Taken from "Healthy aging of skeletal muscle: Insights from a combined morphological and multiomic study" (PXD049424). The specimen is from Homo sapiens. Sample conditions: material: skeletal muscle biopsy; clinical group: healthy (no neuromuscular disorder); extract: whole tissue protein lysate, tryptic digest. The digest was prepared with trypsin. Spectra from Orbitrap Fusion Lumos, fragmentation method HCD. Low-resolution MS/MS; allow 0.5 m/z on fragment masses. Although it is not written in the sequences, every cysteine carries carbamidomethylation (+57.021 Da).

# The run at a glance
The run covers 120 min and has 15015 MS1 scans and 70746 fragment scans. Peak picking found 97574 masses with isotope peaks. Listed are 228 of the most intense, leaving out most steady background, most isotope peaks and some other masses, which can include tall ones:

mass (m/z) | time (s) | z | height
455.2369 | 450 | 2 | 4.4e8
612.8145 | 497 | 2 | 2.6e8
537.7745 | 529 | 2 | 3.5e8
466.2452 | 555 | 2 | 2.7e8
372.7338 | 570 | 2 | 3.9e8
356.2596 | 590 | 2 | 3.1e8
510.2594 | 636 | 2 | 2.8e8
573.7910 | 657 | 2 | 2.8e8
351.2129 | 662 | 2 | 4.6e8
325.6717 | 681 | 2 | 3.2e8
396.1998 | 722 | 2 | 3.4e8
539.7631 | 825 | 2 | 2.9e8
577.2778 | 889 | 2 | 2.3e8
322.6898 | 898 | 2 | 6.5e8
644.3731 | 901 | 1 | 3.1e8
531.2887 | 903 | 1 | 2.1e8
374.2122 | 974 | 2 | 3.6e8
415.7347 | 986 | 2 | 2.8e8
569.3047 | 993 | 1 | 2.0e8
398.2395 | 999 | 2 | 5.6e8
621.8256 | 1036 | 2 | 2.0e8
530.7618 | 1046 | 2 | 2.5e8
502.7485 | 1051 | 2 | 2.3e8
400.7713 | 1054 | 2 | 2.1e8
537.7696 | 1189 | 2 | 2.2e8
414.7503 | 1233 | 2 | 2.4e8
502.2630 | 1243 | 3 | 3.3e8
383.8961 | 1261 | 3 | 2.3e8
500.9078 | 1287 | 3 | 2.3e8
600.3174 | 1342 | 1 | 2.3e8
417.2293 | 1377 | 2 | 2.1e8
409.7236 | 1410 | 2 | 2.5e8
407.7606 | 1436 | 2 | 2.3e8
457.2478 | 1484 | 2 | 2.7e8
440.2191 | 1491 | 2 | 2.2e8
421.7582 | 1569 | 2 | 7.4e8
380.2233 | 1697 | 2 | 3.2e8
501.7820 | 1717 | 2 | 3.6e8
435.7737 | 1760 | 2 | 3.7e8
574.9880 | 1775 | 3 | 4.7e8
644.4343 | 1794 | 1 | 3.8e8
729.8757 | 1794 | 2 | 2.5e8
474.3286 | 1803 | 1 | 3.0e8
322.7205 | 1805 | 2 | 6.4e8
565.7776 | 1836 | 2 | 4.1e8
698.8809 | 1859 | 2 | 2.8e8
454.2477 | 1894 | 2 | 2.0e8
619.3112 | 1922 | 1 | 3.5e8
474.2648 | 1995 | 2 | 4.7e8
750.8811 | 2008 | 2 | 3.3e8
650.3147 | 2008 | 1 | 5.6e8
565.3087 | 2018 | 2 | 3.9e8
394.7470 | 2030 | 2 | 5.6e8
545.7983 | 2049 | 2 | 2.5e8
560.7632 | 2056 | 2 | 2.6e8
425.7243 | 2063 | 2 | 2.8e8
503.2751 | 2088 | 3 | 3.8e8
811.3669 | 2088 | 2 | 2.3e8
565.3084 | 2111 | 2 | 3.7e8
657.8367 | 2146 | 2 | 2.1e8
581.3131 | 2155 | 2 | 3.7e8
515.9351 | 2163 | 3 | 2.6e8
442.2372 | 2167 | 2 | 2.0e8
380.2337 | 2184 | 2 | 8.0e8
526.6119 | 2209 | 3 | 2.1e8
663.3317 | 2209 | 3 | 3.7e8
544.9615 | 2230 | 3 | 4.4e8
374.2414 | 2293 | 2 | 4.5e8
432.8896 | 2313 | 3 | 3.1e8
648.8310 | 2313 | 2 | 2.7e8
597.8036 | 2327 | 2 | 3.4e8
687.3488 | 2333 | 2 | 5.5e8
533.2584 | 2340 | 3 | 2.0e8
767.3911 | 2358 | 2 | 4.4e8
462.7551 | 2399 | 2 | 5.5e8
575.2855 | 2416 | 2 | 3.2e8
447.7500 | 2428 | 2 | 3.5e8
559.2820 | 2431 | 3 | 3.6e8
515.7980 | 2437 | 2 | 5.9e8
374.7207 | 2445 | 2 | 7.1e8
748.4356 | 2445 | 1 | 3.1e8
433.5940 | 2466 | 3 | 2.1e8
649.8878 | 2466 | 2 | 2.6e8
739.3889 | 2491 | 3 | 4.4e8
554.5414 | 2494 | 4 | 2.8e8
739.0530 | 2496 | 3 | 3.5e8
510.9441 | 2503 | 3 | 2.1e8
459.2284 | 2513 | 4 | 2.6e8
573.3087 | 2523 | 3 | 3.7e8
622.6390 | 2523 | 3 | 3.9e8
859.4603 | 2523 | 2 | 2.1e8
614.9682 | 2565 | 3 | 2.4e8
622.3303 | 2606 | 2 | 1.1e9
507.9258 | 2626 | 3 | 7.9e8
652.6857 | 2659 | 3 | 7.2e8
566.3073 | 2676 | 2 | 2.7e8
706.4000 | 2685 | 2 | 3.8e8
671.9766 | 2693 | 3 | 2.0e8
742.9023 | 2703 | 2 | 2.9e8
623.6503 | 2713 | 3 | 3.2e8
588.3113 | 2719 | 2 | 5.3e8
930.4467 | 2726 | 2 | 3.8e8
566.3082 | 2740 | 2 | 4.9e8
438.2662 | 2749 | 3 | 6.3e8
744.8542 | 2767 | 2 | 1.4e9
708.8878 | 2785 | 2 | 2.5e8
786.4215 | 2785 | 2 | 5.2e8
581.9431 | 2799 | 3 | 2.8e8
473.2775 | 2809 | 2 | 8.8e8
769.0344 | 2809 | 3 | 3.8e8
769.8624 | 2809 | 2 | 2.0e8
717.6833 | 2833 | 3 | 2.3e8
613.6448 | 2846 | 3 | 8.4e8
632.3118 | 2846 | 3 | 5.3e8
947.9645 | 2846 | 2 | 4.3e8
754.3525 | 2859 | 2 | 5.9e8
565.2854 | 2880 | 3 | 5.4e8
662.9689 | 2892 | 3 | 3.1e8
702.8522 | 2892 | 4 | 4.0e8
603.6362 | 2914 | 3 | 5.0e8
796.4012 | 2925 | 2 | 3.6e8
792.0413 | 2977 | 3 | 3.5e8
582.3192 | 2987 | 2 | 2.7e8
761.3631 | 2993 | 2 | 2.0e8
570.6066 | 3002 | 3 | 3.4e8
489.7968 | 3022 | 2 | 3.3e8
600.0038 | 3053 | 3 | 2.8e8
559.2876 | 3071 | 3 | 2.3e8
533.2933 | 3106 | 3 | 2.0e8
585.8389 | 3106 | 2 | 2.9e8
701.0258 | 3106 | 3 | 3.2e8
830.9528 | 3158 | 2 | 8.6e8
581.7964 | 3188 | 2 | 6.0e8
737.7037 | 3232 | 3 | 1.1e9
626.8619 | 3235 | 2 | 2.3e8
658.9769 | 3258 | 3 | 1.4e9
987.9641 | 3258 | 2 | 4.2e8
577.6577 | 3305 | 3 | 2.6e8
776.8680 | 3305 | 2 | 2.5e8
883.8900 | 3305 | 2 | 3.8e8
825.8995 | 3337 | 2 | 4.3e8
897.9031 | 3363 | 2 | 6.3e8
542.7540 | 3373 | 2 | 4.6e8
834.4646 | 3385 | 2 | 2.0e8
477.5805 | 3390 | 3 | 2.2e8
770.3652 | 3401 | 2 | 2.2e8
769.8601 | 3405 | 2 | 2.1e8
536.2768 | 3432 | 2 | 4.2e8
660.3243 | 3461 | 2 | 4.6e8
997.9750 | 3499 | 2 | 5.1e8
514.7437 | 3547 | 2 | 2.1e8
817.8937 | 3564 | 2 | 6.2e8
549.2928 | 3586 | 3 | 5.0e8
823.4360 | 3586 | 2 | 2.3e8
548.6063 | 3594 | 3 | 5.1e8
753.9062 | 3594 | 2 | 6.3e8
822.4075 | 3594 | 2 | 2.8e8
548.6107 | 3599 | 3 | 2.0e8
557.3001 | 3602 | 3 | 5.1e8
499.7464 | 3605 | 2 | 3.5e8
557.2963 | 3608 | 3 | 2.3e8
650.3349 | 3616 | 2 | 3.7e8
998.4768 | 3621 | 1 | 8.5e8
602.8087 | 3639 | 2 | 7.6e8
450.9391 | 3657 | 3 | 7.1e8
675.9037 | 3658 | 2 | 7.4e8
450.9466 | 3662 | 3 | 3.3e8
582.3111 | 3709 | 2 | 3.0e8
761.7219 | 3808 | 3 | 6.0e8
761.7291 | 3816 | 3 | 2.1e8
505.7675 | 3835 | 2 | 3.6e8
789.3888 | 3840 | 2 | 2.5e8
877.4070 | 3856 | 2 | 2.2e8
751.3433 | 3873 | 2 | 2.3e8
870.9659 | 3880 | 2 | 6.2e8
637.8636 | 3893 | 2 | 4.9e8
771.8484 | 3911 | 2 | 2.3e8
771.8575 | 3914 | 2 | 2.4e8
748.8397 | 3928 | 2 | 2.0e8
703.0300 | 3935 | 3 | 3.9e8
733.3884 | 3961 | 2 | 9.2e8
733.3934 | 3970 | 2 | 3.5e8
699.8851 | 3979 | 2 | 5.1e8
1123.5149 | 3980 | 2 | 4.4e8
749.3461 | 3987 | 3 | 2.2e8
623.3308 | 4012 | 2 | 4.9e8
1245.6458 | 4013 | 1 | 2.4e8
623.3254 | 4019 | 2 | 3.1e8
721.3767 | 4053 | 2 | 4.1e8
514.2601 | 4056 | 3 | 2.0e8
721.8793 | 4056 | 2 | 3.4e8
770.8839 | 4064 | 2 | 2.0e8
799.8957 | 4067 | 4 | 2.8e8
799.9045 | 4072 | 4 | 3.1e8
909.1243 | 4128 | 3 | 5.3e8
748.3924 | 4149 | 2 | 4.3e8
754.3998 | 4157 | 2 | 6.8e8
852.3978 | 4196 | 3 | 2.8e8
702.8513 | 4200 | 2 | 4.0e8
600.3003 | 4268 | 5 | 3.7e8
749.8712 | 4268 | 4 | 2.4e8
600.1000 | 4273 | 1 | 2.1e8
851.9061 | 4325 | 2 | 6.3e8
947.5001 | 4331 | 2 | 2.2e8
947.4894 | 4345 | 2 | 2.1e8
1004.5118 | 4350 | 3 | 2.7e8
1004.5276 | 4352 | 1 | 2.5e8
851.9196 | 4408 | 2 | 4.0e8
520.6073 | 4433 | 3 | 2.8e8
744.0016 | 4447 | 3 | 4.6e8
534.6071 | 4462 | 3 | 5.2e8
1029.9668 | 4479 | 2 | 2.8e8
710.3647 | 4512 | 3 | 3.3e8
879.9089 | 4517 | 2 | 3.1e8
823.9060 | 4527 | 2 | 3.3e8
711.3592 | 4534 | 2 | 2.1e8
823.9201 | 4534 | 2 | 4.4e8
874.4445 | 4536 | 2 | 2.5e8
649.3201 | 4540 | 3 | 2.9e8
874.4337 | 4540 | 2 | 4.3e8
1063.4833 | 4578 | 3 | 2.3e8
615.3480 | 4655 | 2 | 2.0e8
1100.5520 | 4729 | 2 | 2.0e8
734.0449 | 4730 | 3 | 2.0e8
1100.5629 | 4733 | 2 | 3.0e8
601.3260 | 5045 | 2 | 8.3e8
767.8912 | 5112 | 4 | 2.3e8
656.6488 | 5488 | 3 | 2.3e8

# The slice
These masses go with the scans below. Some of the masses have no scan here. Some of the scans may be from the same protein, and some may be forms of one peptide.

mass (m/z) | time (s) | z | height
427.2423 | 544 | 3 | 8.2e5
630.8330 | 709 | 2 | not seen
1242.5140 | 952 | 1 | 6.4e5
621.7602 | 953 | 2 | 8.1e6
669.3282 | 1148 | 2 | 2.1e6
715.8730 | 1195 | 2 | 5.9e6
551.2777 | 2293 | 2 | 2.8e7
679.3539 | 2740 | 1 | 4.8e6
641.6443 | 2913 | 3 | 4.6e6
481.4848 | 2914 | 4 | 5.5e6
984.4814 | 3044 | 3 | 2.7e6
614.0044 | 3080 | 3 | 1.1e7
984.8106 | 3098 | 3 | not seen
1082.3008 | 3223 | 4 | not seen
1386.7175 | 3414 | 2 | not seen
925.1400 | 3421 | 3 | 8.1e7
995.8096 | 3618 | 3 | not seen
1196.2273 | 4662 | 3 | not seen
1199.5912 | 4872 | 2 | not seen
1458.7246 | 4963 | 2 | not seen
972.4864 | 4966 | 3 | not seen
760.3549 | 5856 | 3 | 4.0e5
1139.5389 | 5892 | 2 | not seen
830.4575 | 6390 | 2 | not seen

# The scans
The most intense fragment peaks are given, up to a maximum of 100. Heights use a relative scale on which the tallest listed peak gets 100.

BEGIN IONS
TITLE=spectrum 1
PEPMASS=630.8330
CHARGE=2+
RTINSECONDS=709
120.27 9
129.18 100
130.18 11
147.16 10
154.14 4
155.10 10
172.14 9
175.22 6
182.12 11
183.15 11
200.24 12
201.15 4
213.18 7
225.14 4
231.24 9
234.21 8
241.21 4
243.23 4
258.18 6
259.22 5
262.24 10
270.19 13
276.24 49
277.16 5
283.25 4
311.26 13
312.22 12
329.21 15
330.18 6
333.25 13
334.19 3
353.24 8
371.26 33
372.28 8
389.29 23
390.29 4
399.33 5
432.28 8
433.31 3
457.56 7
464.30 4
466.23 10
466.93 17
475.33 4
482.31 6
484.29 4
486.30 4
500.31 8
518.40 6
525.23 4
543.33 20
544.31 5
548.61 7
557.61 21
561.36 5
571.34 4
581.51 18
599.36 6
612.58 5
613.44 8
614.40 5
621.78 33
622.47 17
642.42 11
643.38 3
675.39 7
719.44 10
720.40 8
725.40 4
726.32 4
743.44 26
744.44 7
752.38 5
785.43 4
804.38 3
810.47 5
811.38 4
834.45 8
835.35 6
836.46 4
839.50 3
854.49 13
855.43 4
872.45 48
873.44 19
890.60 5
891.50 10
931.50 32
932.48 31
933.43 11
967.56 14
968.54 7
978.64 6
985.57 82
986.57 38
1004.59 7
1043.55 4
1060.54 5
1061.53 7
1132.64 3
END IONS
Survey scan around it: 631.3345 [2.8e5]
First choice: FKIETVGDHSK
Estimated probability: 0.99
Source protein: Myomesin-2 (MYOM2, P54296)
What each peak is: {"y1-18": 129.18, "y1": 147.16, "y2": 234.21, "b2-18": 258.18, "b2": 276.24, "y3-18": 353.24, "y3": 371.26, "b3": 389.29, "b3 isotope": 390.29, "y4": 486.30, "b4-18": 500.31, "b4": 518.40, "y5-18": 525.23, "y5": 543.33, "y5 isotope": 544.31, "y10^2+": 557.61, "p-18^2+": 621.78, "y6": 642.42, "y6 isotope": 643.38, "y7-18": 725.40, "y7": 743.44, "y7 isotope": 744.44, "y8-18": 854.49, "y8": 872.45, "y8 isotope": 873.44, "b8": 890.60, "y9-18": 967.56, "y9": 985.57, "y9 isotope": 986.57}

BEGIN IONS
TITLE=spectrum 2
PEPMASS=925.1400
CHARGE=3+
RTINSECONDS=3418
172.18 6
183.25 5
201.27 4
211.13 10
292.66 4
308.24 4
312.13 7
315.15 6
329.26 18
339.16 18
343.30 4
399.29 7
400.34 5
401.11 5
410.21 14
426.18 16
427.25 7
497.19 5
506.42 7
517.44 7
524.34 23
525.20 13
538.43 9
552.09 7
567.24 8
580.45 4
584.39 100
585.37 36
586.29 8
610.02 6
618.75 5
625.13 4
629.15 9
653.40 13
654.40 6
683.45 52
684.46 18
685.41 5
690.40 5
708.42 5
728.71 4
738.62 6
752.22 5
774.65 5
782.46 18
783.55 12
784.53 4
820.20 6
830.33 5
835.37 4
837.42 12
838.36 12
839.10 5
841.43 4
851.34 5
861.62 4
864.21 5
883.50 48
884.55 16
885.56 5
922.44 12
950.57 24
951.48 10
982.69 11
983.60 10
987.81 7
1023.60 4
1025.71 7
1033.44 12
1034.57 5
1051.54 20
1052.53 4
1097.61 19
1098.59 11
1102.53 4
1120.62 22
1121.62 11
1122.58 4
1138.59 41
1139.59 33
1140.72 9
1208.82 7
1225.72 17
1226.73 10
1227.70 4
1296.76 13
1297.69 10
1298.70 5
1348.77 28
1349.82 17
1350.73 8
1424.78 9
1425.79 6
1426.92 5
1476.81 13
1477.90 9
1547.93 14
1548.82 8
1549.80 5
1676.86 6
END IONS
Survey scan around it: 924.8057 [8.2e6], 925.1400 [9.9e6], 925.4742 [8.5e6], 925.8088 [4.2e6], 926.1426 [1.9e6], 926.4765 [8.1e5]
First choice: HGLSEPSEITSPIQAQDVTVVPSAPGR isolated at M+1
Estimated probability: 0.50
Other possibilities: HGLSEPSEITSPIQAQ[Deamidated]DVTVVPSAPGR 0.15; HGLSEPSEITSPIQ[Deamidated]AQDVTVVPSAPGR 0.15
Source protein: Myomesin-2 (MYOM2, P54296), if the peptide is right
What each peak is under the best match: {"b3": 308.24, "y3": 329.26, "b5": 524.34, "y6": 584.39, "y6 isotope": 585.37, "y7": 683.45, "y7 isotope": 684.46, "b7-18": 690.40, "b7": 708.42, "b15^2+": 774.65, "y8": 782.46, "b8": 837.42, "b16^2+": 838.36, "y17^2+": 861.62, "y9": 883.50, "y9 isotope": 884.55, "b9": 950.57, "b9 isotope": 951.48, "y10": 982.69, "a10": 1023.60, "b10": 1051.54, "b10 isotope": 1052.53, "y11": 1097.61, "y11 isotope": 1098.59, "b11-18": 1120.62, "b11-18 isotope": 1121.62, "b11": 1138.59, "b11 isotope": 1139.59, "y12": 1225.72, "y12 isotope": 1226.73, "y13": 1296.76, "y13 isotope": 1297.69, "b13": 1348.77, "b13 isotope": 1349.82, "y14": 1424.78, "y14 isotope": 1425.79, "b14": 1476.81, "b14 isotope": 1477.90, "b15": 1547.93, "b15 isotope": 1548.82}

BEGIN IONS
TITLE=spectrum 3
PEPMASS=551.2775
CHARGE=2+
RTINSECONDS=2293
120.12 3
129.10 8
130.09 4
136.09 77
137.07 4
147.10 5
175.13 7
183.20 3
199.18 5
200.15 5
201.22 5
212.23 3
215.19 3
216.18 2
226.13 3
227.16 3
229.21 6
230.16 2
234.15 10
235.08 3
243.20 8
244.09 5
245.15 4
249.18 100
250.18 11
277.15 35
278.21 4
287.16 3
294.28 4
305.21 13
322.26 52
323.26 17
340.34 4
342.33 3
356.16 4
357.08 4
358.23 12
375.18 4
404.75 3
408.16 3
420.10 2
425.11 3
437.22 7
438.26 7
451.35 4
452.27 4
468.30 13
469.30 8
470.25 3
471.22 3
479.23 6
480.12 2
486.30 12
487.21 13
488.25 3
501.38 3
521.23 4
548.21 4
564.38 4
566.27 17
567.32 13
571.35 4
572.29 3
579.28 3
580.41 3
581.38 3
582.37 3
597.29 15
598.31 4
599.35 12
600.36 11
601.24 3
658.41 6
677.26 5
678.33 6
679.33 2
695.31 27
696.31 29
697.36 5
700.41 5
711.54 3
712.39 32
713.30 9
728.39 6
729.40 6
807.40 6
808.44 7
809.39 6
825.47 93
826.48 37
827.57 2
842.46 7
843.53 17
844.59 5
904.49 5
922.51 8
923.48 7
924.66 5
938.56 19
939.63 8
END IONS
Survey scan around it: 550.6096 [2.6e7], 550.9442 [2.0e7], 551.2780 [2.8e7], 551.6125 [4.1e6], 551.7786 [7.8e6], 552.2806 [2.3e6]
First choice: YLLDEYASK
Estimated probability: 0.99
Source protein: Myomesin-2 (MYOM2, P54296)
What each peak is: {"y1-18": 129.10, "y1": 147.10, "y2": 234.15, "a2": 249.18, "b2": 277.15, "y3": 305.21, "y4": 468.30, "b4-18": 487.21, "b4-18 isotope": 488.25, "y5-18": 579.28, "y5": 597.29, "y5 isotope": 598.31, "y6-17": 695.31, "y6": 712.39, "y6 isotope": 713.30, "y7-18": 807.40, "y7-17": 808.44, "y7": 825.47, "y7 isotope": 826.48, "y8": 938.56, "y8 isotope": 939.63}

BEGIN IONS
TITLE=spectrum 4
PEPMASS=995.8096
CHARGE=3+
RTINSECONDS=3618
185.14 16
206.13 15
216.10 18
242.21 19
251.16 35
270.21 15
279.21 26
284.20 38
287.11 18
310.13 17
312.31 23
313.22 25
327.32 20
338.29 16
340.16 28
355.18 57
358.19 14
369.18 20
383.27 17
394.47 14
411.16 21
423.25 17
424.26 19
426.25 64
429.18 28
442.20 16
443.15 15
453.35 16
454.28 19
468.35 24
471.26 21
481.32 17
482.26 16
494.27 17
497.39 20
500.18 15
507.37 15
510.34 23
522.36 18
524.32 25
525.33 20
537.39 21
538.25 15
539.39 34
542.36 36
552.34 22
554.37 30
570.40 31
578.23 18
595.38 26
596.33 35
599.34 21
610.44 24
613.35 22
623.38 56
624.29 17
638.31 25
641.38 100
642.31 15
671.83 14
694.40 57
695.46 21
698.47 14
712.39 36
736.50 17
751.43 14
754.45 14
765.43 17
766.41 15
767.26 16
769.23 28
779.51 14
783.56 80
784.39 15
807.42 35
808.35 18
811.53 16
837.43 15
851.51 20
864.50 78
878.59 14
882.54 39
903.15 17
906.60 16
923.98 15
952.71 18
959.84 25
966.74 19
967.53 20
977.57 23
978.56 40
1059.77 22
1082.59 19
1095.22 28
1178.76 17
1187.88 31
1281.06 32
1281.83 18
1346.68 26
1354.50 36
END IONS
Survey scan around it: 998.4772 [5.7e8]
First choice: MFFGEGQASLSFSHLHKDDEGLYTLR
Estimated probability: 0.90
Source protein: Myomesin-2 (MYOM2, P54296)
What each peak is: {"a2": 251.16, "y2-18": 270.21, "b2": 279.21, "b3": 426.25, "y4": 552.34, "b19^3+": 712.39, "y7": 851.51, "y16^2+": 959.84, "y18^2+": 1059.77, "y19^2+": 1095.22, "y21^2+": 1187.88, "y23^2+": 1281.06, "y11": 1346.68, "y24^2+": 1354.50}

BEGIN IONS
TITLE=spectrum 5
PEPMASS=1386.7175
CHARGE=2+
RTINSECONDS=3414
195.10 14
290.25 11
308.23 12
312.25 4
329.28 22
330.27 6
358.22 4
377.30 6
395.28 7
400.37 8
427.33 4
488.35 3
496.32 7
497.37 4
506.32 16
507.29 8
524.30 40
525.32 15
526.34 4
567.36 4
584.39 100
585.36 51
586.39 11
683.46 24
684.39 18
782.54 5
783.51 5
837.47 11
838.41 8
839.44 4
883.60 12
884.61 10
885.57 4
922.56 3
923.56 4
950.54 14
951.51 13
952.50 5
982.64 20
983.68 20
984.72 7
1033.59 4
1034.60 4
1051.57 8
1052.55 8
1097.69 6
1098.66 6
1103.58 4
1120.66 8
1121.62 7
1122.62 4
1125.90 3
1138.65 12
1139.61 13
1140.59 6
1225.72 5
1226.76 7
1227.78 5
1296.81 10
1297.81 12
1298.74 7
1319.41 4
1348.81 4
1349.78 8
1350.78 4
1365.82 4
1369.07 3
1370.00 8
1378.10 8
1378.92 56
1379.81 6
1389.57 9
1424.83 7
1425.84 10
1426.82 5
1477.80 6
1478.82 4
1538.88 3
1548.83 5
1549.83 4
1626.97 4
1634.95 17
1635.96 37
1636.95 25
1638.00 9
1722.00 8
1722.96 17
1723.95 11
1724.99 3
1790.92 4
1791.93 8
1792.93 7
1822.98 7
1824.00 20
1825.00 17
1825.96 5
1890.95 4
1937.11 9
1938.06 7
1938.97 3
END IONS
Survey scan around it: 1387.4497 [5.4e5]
First choice: HGLSEPSEITSPIQAQDVTVVPSAPGR
Estimated probability: 0.99
Source protein: Myomesin-2 (MYOM2, P54296)
What each peak is: {"b2": 195.10, "b3-18": 290.25, "b3": 308.23, "y3-17": 312.25, "y3": 329.28, "b4-18": 377.30, "b4": 395.28, "y4": 400.37, "a5": 496.32, "b5-18": 506.32, "b5": 524.30, "b5 isotope": 525.32, "y6-17": 567.36, "y6": 584.39, "y6 isotope": 585.36, "y7": 683.46, "y8": 782.54, "b8": 837.47, "y9": 883.60, "a9": 922.56, "b9": 950.54, "y10": 982.64, "b10-18": 1033.59, "b10": 1051.57, "y11": 1097.69, "b11-18": 1120.66, "b11": 1138.65, "y12": 1225.72, "y13": 1296.81, "b13": 1348.81, "p-18^2+": 1378.10, "y14": 1424.83, "y16": 1634.95, "y17": 1722.00, "b17": 1790.92, "y18": 1822.98}

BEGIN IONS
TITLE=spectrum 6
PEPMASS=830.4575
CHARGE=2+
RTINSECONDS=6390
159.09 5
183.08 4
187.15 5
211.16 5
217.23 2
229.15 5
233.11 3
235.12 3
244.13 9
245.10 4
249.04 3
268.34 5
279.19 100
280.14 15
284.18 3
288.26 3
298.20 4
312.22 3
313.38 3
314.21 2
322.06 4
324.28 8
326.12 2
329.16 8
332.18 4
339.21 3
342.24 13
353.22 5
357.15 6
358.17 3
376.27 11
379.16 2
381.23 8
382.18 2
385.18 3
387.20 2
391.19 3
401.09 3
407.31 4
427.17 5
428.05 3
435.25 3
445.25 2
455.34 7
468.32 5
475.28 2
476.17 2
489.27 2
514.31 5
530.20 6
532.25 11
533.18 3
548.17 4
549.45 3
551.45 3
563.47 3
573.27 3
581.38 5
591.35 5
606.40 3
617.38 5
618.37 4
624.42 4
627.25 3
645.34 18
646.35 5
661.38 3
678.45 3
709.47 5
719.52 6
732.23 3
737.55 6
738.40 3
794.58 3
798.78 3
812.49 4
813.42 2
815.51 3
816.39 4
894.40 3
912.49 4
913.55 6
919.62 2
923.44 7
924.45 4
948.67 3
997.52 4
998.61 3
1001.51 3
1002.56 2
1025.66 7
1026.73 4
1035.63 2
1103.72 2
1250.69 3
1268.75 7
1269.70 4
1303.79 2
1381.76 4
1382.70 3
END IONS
First choice: SVGLPIGLPLSSM[Oxidation]IPY
Estimated probability: 0.70
Source protein: Myomesin-2 (MYOM2, P54296), if the peptide is right
What each peak is: {"a2": 159.09, "b2": 187.15, "b3": 244.13, "y2": 279.19, "a4": 329.16, "b4-18": 339.21, "b6-18": 549.45, "b7-18": 606.40, "b7": 624.42, "b8-18": 719.52, "b8": 737.55, "b8 isotope": 738.40, "a10": 919.62, "y8": 923.44, "y8 isotope": 924.45, "b12-18": 1103.72, "b13-18": 1250.69, "b13": 1268.75, "b13 isotope": 1269.70, "y12": 1303.79, "b14": 1381.76, "b14 isotope": 1382.70}

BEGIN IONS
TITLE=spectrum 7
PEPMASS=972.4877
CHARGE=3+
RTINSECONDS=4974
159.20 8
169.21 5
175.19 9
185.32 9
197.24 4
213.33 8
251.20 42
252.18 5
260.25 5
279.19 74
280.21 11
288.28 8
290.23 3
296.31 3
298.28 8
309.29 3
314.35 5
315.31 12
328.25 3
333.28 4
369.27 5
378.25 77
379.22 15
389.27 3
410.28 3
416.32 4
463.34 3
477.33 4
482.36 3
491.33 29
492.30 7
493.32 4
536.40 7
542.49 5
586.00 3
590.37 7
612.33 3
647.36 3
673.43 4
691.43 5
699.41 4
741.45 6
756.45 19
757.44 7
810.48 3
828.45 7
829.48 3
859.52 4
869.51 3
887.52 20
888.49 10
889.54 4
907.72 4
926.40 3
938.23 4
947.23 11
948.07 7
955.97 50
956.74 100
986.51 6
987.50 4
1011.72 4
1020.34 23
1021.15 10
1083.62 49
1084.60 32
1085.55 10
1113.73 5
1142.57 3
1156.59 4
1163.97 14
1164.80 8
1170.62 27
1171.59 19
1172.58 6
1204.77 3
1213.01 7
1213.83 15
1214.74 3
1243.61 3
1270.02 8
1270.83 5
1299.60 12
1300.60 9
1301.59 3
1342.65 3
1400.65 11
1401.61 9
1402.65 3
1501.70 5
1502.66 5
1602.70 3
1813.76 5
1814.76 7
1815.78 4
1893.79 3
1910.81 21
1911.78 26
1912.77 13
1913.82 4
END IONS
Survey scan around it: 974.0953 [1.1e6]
First choice: DYVIVTWKPPNTTTESPVMGYFVDR
Estimated probability: 0.90
Source protein: Myomesin-2 (MYOM2, P54296)
What each peak is: {"immonium W": 159.20, "y1": 175.19, "a2": 251.20, "b2": 279.19, "y2": 290.23, "b3": 378.25, "b3 isotope": 379.22, "y3": 389.27, "a4": 463.34, "b4": 491.33, "b4 isotope": 492.30, "y4": 536.40, "y9^2+": 542.49, "y10^2+": 586.00, "b5": 590.37, "b6-18": 673.43, "b6": 691.43, "y5": 699.41, "y6": 756.45, "y6 isotope": 757.44, "y7-18": 869.51, "y7": 887.52, "y7 isotope": 888.49, "y16^2+": 907.72, "y17-18^2+": 947.23, "y17^2+": 955.97, "y8": 986.51, "y8 isotope": 987.50, "y18^2+": 1020.34, "y9": 1083.62, "y9 isotope": 1084.60, "y20^2+": 1163.97, "y10": 1170.62, "y10 isotope": 1171.59, "y11": 1299.60, "y11 isotope": 1300.60, "y12 or y24^2+": 1400.65, "y13": 1501.70, "y13 isotope": 1502.66, "y14": 1602.70}

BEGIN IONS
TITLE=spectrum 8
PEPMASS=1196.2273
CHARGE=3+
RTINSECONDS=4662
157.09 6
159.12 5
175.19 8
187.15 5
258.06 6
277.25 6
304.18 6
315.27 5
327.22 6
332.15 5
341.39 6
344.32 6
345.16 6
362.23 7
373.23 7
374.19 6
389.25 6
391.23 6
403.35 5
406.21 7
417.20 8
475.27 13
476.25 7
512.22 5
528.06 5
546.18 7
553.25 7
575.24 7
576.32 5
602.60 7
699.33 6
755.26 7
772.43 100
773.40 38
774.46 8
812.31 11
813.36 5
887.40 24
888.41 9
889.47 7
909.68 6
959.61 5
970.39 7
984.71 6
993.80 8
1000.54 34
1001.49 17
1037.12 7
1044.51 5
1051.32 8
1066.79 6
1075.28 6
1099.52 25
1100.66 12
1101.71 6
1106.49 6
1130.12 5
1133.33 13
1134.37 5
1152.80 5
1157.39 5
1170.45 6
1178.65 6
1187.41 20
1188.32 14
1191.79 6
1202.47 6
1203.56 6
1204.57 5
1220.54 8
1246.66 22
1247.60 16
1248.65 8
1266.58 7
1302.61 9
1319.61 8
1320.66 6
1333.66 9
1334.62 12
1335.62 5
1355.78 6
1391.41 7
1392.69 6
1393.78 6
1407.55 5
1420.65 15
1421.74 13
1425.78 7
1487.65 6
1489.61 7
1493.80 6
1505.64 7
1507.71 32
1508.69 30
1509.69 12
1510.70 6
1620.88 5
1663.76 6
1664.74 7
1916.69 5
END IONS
First choice: NPDKEDLGTYSVSVSDTDGVSSSFVLDPEELER
Estimated probability: 0.99
Source protein: Myomesin-2 (MYOM2, P54296)
What each peak is: {"y1-18": 157.09, "y1": 175.19, "y2": 304.18, "b3": 327.22, "y3": 417.20, "y4": 546.18, "b6": 699.33, "y6": 772.43, "y6 isotope": 773.40, "b7": 812.31, "b7 isotope": 813.36, "y7": 887.40, "y7 isotope": 888.41, "b9": 970.39, "y8": 1000.54, "y8 isotope": 1001.49, "y9": 1099.52, "y9 isotope": 1100.66, "b11-18": 1202.47, "b11": 1220.54, "y10": 1246.66, "y10 isotope": 1247.60, "b12-17": 1302.61, "b12": 1319.61, "b12 isotope": 1320.66, "y11": 1333.66, "y12": 1420.65, "y12 isotope": 1421.74, "b14-18": 1487.65, "y13-18": 1489.61, "b14": 1505.64, "y13": 1507.71, "y13 isotope": 1508.69, "y15": 1663.76, "y15 isotope": 1664.74}

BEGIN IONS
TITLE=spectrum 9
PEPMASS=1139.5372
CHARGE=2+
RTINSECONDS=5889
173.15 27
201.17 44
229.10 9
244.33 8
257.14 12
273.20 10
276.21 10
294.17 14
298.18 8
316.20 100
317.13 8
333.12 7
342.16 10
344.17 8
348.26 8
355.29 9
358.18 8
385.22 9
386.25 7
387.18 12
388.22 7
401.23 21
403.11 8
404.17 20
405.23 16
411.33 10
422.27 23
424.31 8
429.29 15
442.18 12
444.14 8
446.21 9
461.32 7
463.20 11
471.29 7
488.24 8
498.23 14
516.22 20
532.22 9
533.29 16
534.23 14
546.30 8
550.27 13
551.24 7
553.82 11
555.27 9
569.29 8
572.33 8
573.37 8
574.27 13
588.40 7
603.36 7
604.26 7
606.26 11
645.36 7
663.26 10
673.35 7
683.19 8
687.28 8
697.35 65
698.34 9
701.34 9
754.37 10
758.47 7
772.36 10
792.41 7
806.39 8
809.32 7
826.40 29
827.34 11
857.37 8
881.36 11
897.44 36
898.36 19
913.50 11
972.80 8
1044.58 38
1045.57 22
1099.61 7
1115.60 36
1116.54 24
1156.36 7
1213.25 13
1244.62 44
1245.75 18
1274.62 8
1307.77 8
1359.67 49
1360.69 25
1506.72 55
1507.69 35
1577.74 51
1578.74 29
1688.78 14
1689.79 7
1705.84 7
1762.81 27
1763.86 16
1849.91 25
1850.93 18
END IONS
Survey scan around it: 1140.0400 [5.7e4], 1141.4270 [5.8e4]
First choice: SLDLSGQAFDEAFAEFQQFK
Estimated probability: 0.99
Source protein: Myomesin-2 (MYOM2, P54296)
What each peak is: {"a2": 173.15, "b2": 201.17, "y2-18": 276.21, "y2": 294.17, "b3-18": 298.18, "b3": 316.20, "a4": 401.23, "y3-18": 404.17, "b4-18": 411.33, "y3": 422.27, "b4": 429.29, "a5": 488.24, "b5-18": 498.23, "b5": 516.22, "y4-18": 532.22, "y4-17": 533.29, "y4": 550.27, "b6-18": 555.27, "b6": 573.37, "a7": 673.35, "y5": 697.35, "y5 isotope": 698.34, "b7": 701.34, "b8-18": 754.37, "b8": 772.36, "y6-17": 809.32, "y6": 826.40, "y6 isotope": 827.34, "y7": 897.44, "y7 isotope": 898.36, "y8": 1044.58, "y8 isotope": 1045.57, "y9": 1115.60, "y9 isotope": 1116.54, "y10": 1244.62, "y10 isotope": 1245.75, "y11": 1359.67, "y11 isotope": 1360.69, "y12": 1506.72, "y12 isotope": 1507.69, "y13": 1577.74, "y13 isotope": 1578.74, "y14-17": 1688.78, "y14-17 isotope": 1689.79, "y14": 1705.84, "y15": 1762.81, "y15 isotope": 1763.86, "y16": 1849.91, "y16 isotope": 1850.93}

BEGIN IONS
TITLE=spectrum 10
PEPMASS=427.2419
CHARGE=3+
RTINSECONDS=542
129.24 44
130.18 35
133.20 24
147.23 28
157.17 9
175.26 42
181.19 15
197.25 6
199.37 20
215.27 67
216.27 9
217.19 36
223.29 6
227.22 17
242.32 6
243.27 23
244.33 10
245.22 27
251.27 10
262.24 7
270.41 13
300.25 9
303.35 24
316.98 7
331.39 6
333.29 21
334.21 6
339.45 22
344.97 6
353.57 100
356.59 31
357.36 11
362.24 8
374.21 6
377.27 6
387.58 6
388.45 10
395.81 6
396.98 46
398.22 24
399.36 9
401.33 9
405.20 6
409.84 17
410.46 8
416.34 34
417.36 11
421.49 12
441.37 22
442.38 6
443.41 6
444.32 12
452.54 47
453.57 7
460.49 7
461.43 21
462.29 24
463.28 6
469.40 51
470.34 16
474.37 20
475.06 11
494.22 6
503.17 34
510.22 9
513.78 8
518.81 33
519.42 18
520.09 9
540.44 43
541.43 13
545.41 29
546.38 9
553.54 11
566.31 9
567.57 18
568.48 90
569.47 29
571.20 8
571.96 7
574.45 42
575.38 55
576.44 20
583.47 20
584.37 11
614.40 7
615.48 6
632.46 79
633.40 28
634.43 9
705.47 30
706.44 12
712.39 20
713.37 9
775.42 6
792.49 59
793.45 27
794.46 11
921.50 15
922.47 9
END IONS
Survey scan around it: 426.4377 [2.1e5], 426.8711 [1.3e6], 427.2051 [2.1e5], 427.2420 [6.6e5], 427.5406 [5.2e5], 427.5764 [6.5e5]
First choice: RLQAVHLEGEK
Estimated probability: 0.99
Source protein: Myomesin-2 (MYOM2, P54296)
What each peak is: {"a1 or y1-18": 129.24, "y1": 147.23, "a2": 242.32, "y3": 333.29, "b6^2+": 353.57, "y6^2+": 356.59, "b7^2+": 409.84, "p-18^3+": 421.49, "y4-18": 444.32, "y4": 462.29, "y4 isotope": 463.28, "b4": 469.40, "b4 isotope": 470.34, "b8^2+": 474.37, "b9^2+": 503.17, "b10^2+": 567.57, "b5": 568.48, "b5 isotope": 569.47, "y5": 575.38, "y5 isotope": 576.44, "b6": 705.47, "b6 isotope": 706.44, "y6": 712.39, "y6 isotope": 713.37}

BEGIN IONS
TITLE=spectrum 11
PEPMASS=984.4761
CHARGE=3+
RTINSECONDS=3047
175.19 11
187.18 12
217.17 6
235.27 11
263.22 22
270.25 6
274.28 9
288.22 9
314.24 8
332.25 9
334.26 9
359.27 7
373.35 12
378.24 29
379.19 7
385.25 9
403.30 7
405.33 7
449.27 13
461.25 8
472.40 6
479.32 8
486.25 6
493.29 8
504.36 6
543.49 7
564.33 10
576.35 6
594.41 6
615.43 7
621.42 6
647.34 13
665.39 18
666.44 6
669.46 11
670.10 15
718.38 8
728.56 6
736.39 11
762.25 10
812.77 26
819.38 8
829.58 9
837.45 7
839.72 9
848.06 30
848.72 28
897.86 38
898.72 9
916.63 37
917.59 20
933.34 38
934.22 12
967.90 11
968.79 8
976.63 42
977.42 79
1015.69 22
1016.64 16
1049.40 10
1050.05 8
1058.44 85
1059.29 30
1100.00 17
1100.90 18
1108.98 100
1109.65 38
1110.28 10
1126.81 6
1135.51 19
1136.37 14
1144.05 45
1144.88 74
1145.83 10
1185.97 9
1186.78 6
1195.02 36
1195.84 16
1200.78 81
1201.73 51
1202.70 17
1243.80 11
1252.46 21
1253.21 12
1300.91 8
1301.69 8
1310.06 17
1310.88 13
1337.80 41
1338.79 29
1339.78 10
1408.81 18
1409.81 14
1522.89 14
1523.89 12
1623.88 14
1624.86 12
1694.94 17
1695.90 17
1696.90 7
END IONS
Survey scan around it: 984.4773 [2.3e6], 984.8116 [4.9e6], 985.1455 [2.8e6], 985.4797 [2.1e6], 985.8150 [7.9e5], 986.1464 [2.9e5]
First choice: ADFDDTATYSAVATNAHGQVSTNAAVVVR
Estimated probability: 0.99
Source protein: Myomesin-2 (MYOM2, P54296)
What each peak is: {"y1": 175.19, "b2": 187.18, "y2": 274.28, "b3": 334.26, "y3": 373.35, "b4": 449.27, "y4": 472.40, "y5": 543.49, "b5": 564.33, "b6-18": 647.34, "b6": 665.39, "b6 isotope": 666.44, "y13^2+": 669.46, "b7-18": 718.38, "y7": 728.56, "b7": 736.39, "y15^2+": 762.25, "y16^2+": 812.77, "b8-18": 819.38, "y8": 829.58, "b8": 837.45, "y17^2+": 848.06, "y18^2+": 897.86, "y9": 916.63, "y9 isotope": 917.59, "y19^2+": 933.34, "y20^2+": 976.63, "y10": 1015.69, "y10 isotope": 1016.64, "y21^2+": 1058.44, "y22^2+": 1108.98, "y11-17": 1126.81, "y23^2+": 1144.05, "y24^2+": 1195.02, "y12": 1200.78, "y12 isotope": 1201.73, "y25^2+": 1252.46, "y26-18^2+": 1300.91, "y26^2+": 1310.06, "y13": 1337.80, "y13 isotope": 1338.79, "y14": 1408.81, "y14 isotope": 1409.81, "y15": 1522.89, "y15 isotope": 1523.89, "y16": 1623.88, "y16 isotope": 1624.86, "y17": 1694.94, "y17 isotope": 1695.90}

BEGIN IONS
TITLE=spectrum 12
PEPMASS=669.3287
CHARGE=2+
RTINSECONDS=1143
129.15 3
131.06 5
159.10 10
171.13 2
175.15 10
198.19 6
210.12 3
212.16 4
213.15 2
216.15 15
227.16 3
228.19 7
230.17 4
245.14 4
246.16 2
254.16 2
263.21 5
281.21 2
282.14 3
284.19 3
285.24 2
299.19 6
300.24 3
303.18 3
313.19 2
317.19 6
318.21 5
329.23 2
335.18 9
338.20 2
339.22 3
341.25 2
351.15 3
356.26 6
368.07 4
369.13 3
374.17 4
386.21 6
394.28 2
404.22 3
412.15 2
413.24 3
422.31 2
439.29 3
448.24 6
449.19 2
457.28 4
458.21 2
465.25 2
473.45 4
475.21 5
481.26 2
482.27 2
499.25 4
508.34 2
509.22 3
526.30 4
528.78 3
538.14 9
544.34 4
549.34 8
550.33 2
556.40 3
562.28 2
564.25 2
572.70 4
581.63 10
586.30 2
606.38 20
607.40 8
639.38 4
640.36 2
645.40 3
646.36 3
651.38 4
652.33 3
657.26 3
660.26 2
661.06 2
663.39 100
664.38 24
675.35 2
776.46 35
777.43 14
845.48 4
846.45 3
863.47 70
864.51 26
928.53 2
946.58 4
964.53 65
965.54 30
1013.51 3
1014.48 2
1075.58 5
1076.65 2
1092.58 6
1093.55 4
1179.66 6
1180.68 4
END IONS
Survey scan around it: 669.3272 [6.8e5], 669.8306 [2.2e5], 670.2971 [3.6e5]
First choice: ASSQTSLGGTICR
Estimated probability: 0.99
Source protein: Myomesin-2 (MYOM2, P54296)
What each peak is: {"a2": 131.06, "b2": 159.10, "y1": 175.15, "b3-18": 228.19, "y2-18": 317.19, "y2": 335.18, "b4-18": 356.26, "b4": 374.17, "y3": 448.24, "y3 isotope": 449.19, "b5-18": 457.28, "b5": 475.21, "b6-18": 544.34, "y4": 549.34, "y4 isotope": 550.33, "b6": 562.28, "y5": 606.38, "y5 isotope": 607.40, "y6-18": 645.40, "b7-18": 657.26, "y6": 663.39, "y6 isotope": 664.38, "b7": 675.35, "y7": 776.46, "y7 isotope": 777.43, "y8-18": 845.48, "y8": 863.47, "y8 isotope": 864.51, "y9-18": 946.58, "y9": 964.53, "y9 isotope": 965.54, "y10-17": 1075.58, "y10-17 isotope": 1076.65, "y10": 1092.58, "y10 isotope": 1093.55, "y11": 1179.66, "y11 isotope": 1180.68}

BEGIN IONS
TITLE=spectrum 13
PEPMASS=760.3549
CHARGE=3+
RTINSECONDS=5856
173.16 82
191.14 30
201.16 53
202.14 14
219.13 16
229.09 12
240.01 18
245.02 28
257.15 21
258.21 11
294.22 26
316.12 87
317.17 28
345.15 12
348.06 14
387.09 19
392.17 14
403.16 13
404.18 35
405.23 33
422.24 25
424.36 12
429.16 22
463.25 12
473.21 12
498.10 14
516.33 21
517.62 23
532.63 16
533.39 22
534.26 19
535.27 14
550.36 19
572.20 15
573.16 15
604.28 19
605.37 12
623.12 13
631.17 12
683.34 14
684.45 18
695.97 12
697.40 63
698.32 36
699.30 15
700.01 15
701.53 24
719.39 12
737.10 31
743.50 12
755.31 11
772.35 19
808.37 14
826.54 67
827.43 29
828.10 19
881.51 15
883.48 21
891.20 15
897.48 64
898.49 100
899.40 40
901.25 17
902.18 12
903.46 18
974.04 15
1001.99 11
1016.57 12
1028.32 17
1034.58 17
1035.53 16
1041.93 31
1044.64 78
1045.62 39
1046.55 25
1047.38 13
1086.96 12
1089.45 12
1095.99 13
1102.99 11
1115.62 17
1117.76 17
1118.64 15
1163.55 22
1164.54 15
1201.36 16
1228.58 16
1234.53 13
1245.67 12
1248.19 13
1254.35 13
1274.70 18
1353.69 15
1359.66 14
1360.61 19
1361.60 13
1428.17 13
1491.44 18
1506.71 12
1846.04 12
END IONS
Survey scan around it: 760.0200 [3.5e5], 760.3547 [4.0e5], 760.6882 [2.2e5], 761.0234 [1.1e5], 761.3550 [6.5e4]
First choice: SLDLSGQAFDEAFAEFQQFK isolated at M+1
Estimated probability: 0.75
Source protein: Myomesin-2 (MYOM2, P54296), if the peptide is right
What each peak is: {"a2": 173.16, "b2": 201.16, "y2": 294.22, "b3": 316.12, "y3-18": 404.18, "y3": 422.24, "b4": 429.16, "b5": 516.33, "y4": 550.36, "y10^2+": 623.12, "b7-18": 683.34, "y5": 697.40, "y5 isotope": 698.32, "b7": 701.53, "b8": 772.35, "y6": 826.54, "y6 isotope": 827.43, "y7": 897.48, "b10": 1034.58, "y8": 1044.64, "y8 isotope": 1045.62, "y19^2+": 1095.99, "y9": 1115.62, "b11": 1163.55, "b11 isotope": 1164.54, "b12": 1234.53, "y11": 1359.66, "y12": 1506.71}

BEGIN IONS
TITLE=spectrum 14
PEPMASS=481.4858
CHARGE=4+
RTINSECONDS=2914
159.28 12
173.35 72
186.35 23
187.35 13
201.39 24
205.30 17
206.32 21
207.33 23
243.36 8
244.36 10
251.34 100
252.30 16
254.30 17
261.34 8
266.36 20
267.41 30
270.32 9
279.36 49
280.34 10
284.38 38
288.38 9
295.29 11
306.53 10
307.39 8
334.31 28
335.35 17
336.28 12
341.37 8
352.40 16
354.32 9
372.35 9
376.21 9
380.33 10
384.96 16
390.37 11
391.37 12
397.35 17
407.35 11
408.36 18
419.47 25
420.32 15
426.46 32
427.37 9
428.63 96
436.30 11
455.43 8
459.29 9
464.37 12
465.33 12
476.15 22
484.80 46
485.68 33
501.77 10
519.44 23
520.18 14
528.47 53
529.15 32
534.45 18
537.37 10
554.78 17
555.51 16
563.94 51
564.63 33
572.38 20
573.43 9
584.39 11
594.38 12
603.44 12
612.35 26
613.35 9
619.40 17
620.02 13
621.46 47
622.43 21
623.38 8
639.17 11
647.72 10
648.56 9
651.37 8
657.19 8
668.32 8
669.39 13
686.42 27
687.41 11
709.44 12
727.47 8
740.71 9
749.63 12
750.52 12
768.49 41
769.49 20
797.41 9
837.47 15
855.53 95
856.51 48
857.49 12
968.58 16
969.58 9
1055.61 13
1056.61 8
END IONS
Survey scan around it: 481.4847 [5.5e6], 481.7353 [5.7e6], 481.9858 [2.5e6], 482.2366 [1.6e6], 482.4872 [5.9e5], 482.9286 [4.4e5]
Relative to scan 4, the neutral mass is about 1062.49 Da lighter. The peaks in common include scan 4's b2. Shifted by that mass, divided by the ion's charge: that scan's y11 to 284.38 (y2 here), y18^2+ to 528.47 (y9^2+ here), y19^2+ to 563.94 (y10^2+ here), y23^2+ to 749.63 (y14^2+ here).
First choice: MFFGEGQASLSFSHLHK
Estimated probability: 0.99
Source protein: Myomesin-2 (MYOM2, P54296)
What each peak is: {"a2": 251.34, "b2": 279.36, "y2": 284.38, "y3-17": 380.33, "y3": 397.35, "y8^2+": 484.80, "y9^2+": 528.47, "y4": 534.45, "y10^2+": 563.94, "a5": 584.39, "b5-18": 594.38, "y5-18": 603.44, "b5": 612.35, "b5 isotope": 613.35, "y5": 621.46, "y5 isotope": 622.43, "b6-18": 651.37, "b6": 669.39, "y14^2+": 749.63, "y6": 768.49, "y6 isotope": 769.49, "b7": 797.41, "y7": 855.53, "y7 isotope": 856.51, "y8": 968.58, "y8 isotope": 969.58, "y9": 1055.61, "y9 isotope": 1056.61}

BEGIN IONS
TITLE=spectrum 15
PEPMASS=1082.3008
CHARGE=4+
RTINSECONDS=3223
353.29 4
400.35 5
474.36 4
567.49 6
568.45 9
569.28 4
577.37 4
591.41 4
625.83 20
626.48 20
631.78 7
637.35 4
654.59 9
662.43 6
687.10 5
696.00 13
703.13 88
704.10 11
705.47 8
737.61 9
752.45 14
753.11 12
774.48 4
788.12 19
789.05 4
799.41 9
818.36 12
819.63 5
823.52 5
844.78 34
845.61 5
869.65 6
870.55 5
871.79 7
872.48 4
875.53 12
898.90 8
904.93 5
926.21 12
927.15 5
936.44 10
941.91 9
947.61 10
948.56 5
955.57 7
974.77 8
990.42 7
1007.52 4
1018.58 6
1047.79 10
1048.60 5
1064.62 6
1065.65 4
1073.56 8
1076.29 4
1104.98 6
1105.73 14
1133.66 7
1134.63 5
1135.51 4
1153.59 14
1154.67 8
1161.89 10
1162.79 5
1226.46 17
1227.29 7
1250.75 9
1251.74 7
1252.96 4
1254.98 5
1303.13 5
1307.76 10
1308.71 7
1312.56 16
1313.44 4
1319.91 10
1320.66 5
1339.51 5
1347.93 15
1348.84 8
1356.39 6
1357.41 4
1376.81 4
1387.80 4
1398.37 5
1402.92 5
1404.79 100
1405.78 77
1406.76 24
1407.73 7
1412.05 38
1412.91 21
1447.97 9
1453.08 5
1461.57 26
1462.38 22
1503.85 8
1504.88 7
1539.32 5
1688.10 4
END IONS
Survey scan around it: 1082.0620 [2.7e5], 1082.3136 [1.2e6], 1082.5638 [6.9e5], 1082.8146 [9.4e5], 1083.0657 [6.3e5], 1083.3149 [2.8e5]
Relative to scan 10, the neutral mass is about 3046.47 Da heavier. The peaks in common include that scan's b5, b6, b6^2+ and b8^2+.
First choice: RLQAVHLEGEKEIAIYQ[Deamidated]DDLEGDAQVPGPPTGVHASEISR
Estimated probability: 0.55
Other possibilities: RLQAVHLEGEKEIAIYQDDLEGDAQVPGPPTGVHASEISR isolated at M+1 0.15
The extra dalton could be deamidation or an isotope peak.
Source protein: Myomesin-2 (MYOM2, P54296), if the peptide is right
What each peak is under the best match: {"b6^2+": 353.29, "b8^2+": 474.36, "b5": 568.45, "b5 isotope": 569.28, "y5": 591.41, "y12^2+": 625.83, "y13^2+": 654.59, "y6": 662.43, "b12^2+": 696.00, "y14^2+": 703.13, "b6": 705.47, "b13^2+ or y15^2+": 752.45, "b14^2+": 788.12, "y7": 799.41, "b7 or b21^3+": 818.36, "b15^2+": 844.78, "b23^3+": 875.53, "b16^2+": 926.21, "y27^3+ or b25^3+": 941.91, "b8": 947.61, "b8 isotope": 948.56, "y9": 955.57, "b19^2+": 1105.73, "b10": 1133.66, "b10 isotope": 1134.63, "y11": 1153.59, "y11 isotope": 1154.67, "b21^2+": 1226.46, "y12": 1250.75, "y12 isotope": 1251.74, "y13": 1307.76, "y13 isotope": 1308.71, "b23^2+": 1312.56, "y26^2+": 1376.81, "y14": 1404.79, "y14 isotope": 1405.78, "y27^2+ or b25^2+": 1412.05, "b26^2+": 1461.57, "b15": 1688.10}

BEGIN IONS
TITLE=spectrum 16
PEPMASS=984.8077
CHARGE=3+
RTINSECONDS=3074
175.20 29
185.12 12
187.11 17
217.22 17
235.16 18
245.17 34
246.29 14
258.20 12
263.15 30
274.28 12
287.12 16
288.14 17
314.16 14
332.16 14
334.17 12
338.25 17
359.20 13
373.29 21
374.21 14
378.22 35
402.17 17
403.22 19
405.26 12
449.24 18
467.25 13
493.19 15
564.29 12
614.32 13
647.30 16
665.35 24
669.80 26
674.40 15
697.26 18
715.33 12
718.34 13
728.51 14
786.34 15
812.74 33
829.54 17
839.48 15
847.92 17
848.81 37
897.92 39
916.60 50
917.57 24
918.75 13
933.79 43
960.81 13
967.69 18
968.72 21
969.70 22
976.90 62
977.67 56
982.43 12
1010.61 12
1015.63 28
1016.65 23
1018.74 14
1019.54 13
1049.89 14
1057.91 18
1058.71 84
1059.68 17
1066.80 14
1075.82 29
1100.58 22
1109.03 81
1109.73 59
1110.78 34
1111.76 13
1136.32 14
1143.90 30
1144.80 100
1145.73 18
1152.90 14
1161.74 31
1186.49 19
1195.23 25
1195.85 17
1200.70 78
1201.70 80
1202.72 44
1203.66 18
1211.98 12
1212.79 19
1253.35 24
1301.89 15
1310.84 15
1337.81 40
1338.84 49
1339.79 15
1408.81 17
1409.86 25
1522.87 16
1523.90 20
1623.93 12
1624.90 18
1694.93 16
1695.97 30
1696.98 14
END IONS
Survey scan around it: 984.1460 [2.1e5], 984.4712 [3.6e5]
Compared with scan 11, the neutral mass is about 0.99 Da heavier. Recurring here: scan 11's y14, y16^2+, y18^2+, y19^2+, y20^2+, y21^2+, y22^2+ and y24^2+.
First choice: ADFDDTATYSAVATN[Deamidated]AHGQVSTNAAVVVR
Estimated probability: 0.55
Other possibilities: ADFDDTATYSAVATNAHGQ[Deamidated]VSTNAAVVVR 0.35
The doubt is over which residue is modified.
Source protein: Myomesin-2 (MYOM2, P54296)
What each peak is under the best match: {"y1": 175.20, "b2": 187.11, "y2": 274.28, "b3": 334.17, "y3": 373.29, "b4": 449.24, "b5": 564.29, "y6": 614.32, "b6-18": 647.30, "b6": 665.35, "b14^2+": 715.33, "b7-18": 718.34, "y7": 728.51, "y16^2+": 812.74, "y8": 829.54, "y17^2+": 848.81, "y18^2+": 897.92, "y9": 916.60, "y9 isotope": 917.57, "y19^2+": 933.79, "b19^2+": 969.70, "y20^2+": 976.90, "b9-18": 982.43, "y10": 1015.63, "y10 isotope": 1016.65, "y21^2+": 1058.71, "y22^2+": 1109.03, "y23^2+": 1144.80, "y24^2+": 1195.23, "y12": 1200.70, "y13": 1337.81, "y14": 1408.81, "y15": 1523.90, "y16": 1624.90, "y17": 1695.97, "y17 isotope": 1696.98}

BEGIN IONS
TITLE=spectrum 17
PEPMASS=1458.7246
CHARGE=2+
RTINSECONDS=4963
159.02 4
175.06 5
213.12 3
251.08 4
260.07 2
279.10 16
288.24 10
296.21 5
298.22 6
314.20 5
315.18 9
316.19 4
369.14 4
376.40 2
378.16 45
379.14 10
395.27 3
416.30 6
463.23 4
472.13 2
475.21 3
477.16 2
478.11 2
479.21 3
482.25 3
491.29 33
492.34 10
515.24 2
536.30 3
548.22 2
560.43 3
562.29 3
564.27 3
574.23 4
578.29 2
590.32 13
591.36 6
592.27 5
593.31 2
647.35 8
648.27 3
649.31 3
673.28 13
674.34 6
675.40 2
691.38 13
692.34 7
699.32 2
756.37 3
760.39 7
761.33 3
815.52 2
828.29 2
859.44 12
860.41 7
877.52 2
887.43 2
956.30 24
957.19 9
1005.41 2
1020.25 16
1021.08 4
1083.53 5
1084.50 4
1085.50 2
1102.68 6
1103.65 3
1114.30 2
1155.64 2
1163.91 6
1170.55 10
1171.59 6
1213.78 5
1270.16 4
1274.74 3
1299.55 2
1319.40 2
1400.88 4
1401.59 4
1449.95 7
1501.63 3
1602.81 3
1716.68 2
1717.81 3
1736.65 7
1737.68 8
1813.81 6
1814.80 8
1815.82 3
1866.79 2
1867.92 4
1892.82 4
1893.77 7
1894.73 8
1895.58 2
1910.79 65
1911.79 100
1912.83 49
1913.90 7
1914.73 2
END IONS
First choice: DYVIVTWKPPNTTTESPVMGYFVDR isolated at M+1
Estimated probability: 0.95
Source protein: Myomesin-2 (MYOM2, P54296)
What each peak is: {"immonium W": 159.02, "y1": 175.06, "a2": 251.08, "b2": 279.10, "b3": 378.16, "b3 isotope": 379.14, "a4": 463.23, "b4": 491.29, "b4 isotope": 492.34, "y4": 536.30, "a5": 562.29, "b5": 590.32, "b5 isotope": 591.36, "b6-18": 673.28, "b6": 691.38, "b6 isotope": 692.34, "y5": 699.32, "y6": 756.37, "b7-18": 859.44, "b7": 877.52, "y7": 887.43, "y17^2+": 956.30, "b8": 1005.41, "y18^2+": 1020.25, "y9": 1083.53, "b9": 1102.68, "b9 isotope": 1103.65, "y10": 1170.55, "y11": 1299.55, "y13": 1501.63, "y14": 1602.81, "y16": 1813.81, "b16-18": 1814.80, "y17-18": 1892.82, "y17": 1910.79}

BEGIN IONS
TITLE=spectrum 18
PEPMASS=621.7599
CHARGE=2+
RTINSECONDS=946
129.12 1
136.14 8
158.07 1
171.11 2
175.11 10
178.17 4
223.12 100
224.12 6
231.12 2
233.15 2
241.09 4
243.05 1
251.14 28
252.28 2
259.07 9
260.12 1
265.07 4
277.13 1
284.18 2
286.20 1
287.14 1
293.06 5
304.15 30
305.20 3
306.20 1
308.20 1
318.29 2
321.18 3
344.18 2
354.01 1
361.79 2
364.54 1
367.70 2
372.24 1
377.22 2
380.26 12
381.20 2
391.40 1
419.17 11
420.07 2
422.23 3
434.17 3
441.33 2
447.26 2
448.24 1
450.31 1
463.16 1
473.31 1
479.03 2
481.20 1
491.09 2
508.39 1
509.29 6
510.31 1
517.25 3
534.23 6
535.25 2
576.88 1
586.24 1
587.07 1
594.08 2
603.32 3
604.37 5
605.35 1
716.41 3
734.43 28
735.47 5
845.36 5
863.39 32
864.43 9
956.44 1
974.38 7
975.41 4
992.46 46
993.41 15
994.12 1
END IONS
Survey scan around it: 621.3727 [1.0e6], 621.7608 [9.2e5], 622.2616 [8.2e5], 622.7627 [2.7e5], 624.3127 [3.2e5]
First choice: SYEEISDDER
Estimated probability: 0.99
Source protein: Myomesin-2 (MYOM2, P54296)
What each peak is: {"immonium Y": 136.14, "y1": 175.11, "a2": 223.12, "b2": 251.14, "y2": 304.15, "b3": 380.26, "b3 isotope": 381.20, "y3": 419.17, "y3 isotope": 420.07, "b4": 509.29, "b4 isotope": 510.31, "y4-17": 517.25, "y4": 534.23, "y4 isotope": 535.25, "y5-18": 603.32, "y6-18": 716.41, "y6": 734.43, "y6 isotope": 735.47, "y7-18": 845.36, "y7": 863.39, "y7 isotope": 864.43, "y8-18": 974.38, "y8": 992.46, "y8 isotope": 993.41}

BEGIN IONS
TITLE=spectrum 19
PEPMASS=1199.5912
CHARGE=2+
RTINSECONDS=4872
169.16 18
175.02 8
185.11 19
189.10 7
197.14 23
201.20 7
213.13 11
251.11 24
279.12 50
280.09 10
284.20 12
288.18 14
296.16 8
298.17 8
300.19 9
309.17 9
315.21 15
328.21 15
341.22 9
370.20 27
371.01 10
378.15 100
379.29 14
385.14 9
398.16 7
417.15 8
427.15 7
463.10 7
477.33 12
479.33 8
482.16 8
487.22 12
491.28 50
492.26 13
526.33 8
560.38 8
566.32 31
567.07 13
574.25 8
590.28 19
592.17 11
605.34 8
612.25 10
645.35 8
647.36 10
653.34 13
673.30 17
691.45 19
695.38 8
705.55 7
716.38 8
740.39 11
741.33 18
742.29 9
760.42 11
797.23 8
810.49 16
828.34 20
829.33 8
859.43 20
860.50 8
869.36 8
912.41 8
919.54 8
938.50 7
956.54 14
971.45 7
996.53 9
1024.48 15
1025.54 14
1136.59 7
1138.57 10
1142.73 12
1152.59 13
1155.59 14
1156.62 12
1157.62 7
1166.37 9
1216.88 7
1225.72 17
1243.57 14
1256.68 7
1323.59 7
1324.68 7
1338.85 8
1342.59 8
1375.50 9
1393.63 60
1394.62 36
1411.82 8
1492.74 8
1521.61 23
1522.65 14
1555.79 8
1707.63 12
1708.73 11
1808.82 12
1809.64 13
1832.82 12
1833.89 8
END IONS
Compared with scan 7, the neutral mass is about 517.27 Da lighter. The peaks in common include scan 7's b2, b3, b4, b5 and b6. Shifted by that mass: that scan's y7 to 370.20 (y3 here), y9 to 566.32 (y5 here), y10 to 653.34 (y6 here).
First choice: DYVIVTWKPPNTTTESPVMGY
Estimated probability: 0.99
Source protein: Myomesin-2 (MYOM2, P54296)
What each peak is: {"a2": 251.11, "b2": 279.12, "y3": 370.20, "y3 isotope": 371.01, "b3": 378.15, "b3 isotope": 379.29, "b4": 491.28, "b4 isotope": 492.26, "y5": 566.32, "b5": 590.28, "y6": 653.34, "b6-18": 673.30, "b6": 691.45, "b7-18": 859.43, "b7-18 isotope": 860.50, "y13": 1393.63, "y13 isotope": 1394.62, "y14": 1521.61, "y14 isotope": 1522.65, "y16": 1808.82, "y16 isotope": 1809.64, "b16": 1832.82, "b16 isotope": 1833.89}

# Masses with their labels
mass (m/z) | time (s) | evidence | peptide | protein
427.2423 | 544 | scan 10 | RLQAVHLEGEK | MYOM2
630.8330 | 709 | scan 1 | FKIETVGDHSK | MYOM2
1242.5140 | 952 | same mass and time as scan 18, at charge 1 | SYEEISDDER | MYOM2
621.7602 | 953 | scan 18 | SYEEISDDER | MYOM2
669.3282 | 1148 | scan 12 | ASSQTSLGGTICR | MYOM2
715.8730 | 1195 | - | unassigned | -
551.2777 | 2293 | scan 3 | YLLDEYASK | MYOM2
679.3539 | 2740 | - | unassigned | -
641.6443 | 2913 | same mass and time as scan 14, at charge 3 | MFFGEGQASLSFSHLHK | MYOM2
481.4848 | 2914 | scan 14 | MFFGEGQASLSFSHLHK | MYOM2
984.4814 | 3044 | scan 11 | ADFDDTATYSAVATNAHGQVSTNAAVVVR | MYOM2
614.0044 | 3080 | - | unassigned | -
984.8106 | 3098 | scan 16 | ADFDDTATYSAVATN[Deamidated]AHGQVSTNAAVVVR (site uncertain) | MYOM2
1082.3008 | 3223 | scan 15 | RLQAVHLEGEKEIAIYQ[Deamidated]DDLEGDAQVPGPPTGVHASEISR (uncertain) | MYOM2, if the peptide is right
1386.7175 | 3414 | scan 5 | HGLSEPSEITSPIQAQDVTVVPSAPGR | MYOM2
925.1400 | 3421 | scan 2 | HGLSEPSEITSPIQAQDVTVVPSAPGR isolated at M+1 (uncertain) | MYOM2, if the peptide is right
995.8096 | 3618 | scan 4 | MFFGEGQASLSFSHLHKDDEGLYTLR | MYOM2
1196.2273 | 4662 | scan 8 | NPDKEDLGTYSVSVSDTDGVSSSFVLDPEELER | MYOM2
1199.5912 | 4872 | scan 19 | DYVIVTWKPPNTTTESPVMGY | MYOM2
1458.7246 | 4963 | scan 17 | DYVIVTWKPPNTTTESPVMGYFVDR isolated at M+1 | MYOM2
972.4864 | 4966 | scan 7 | DYVIVTWKPPNTTTESPVMGYFVDR | MYOM2
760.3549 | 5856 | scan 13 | SLDLSGQAFDEAFAEFQQFK isolated at M+1 (uncertain) | MYOM2, if the peptide is right
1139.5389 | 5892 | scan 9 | SLDLSGQAFDEAFAEFQQFK | MYOM2
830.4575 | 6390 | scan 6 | SVGLPIGLPLSSM[Oxidation]IPY (uncertain) | MYOM2, if the peptide is right

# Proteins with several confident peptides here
- Scans 1, 3, 4, 5, 7, 8, 9, 10, 11, 12, 14, 16, 17, 18 and 19: 13 peptides of Myomesin-2 (MYOM2, P54296). These scans cover residues 27-35, 57-69, 219-247, 331-356, 397-421, 485-495, 591-617, 946-966, 971-1003 and 1315-1334 of its 1465 residues. Scans 2, 6, 13 and 15 may belong here too.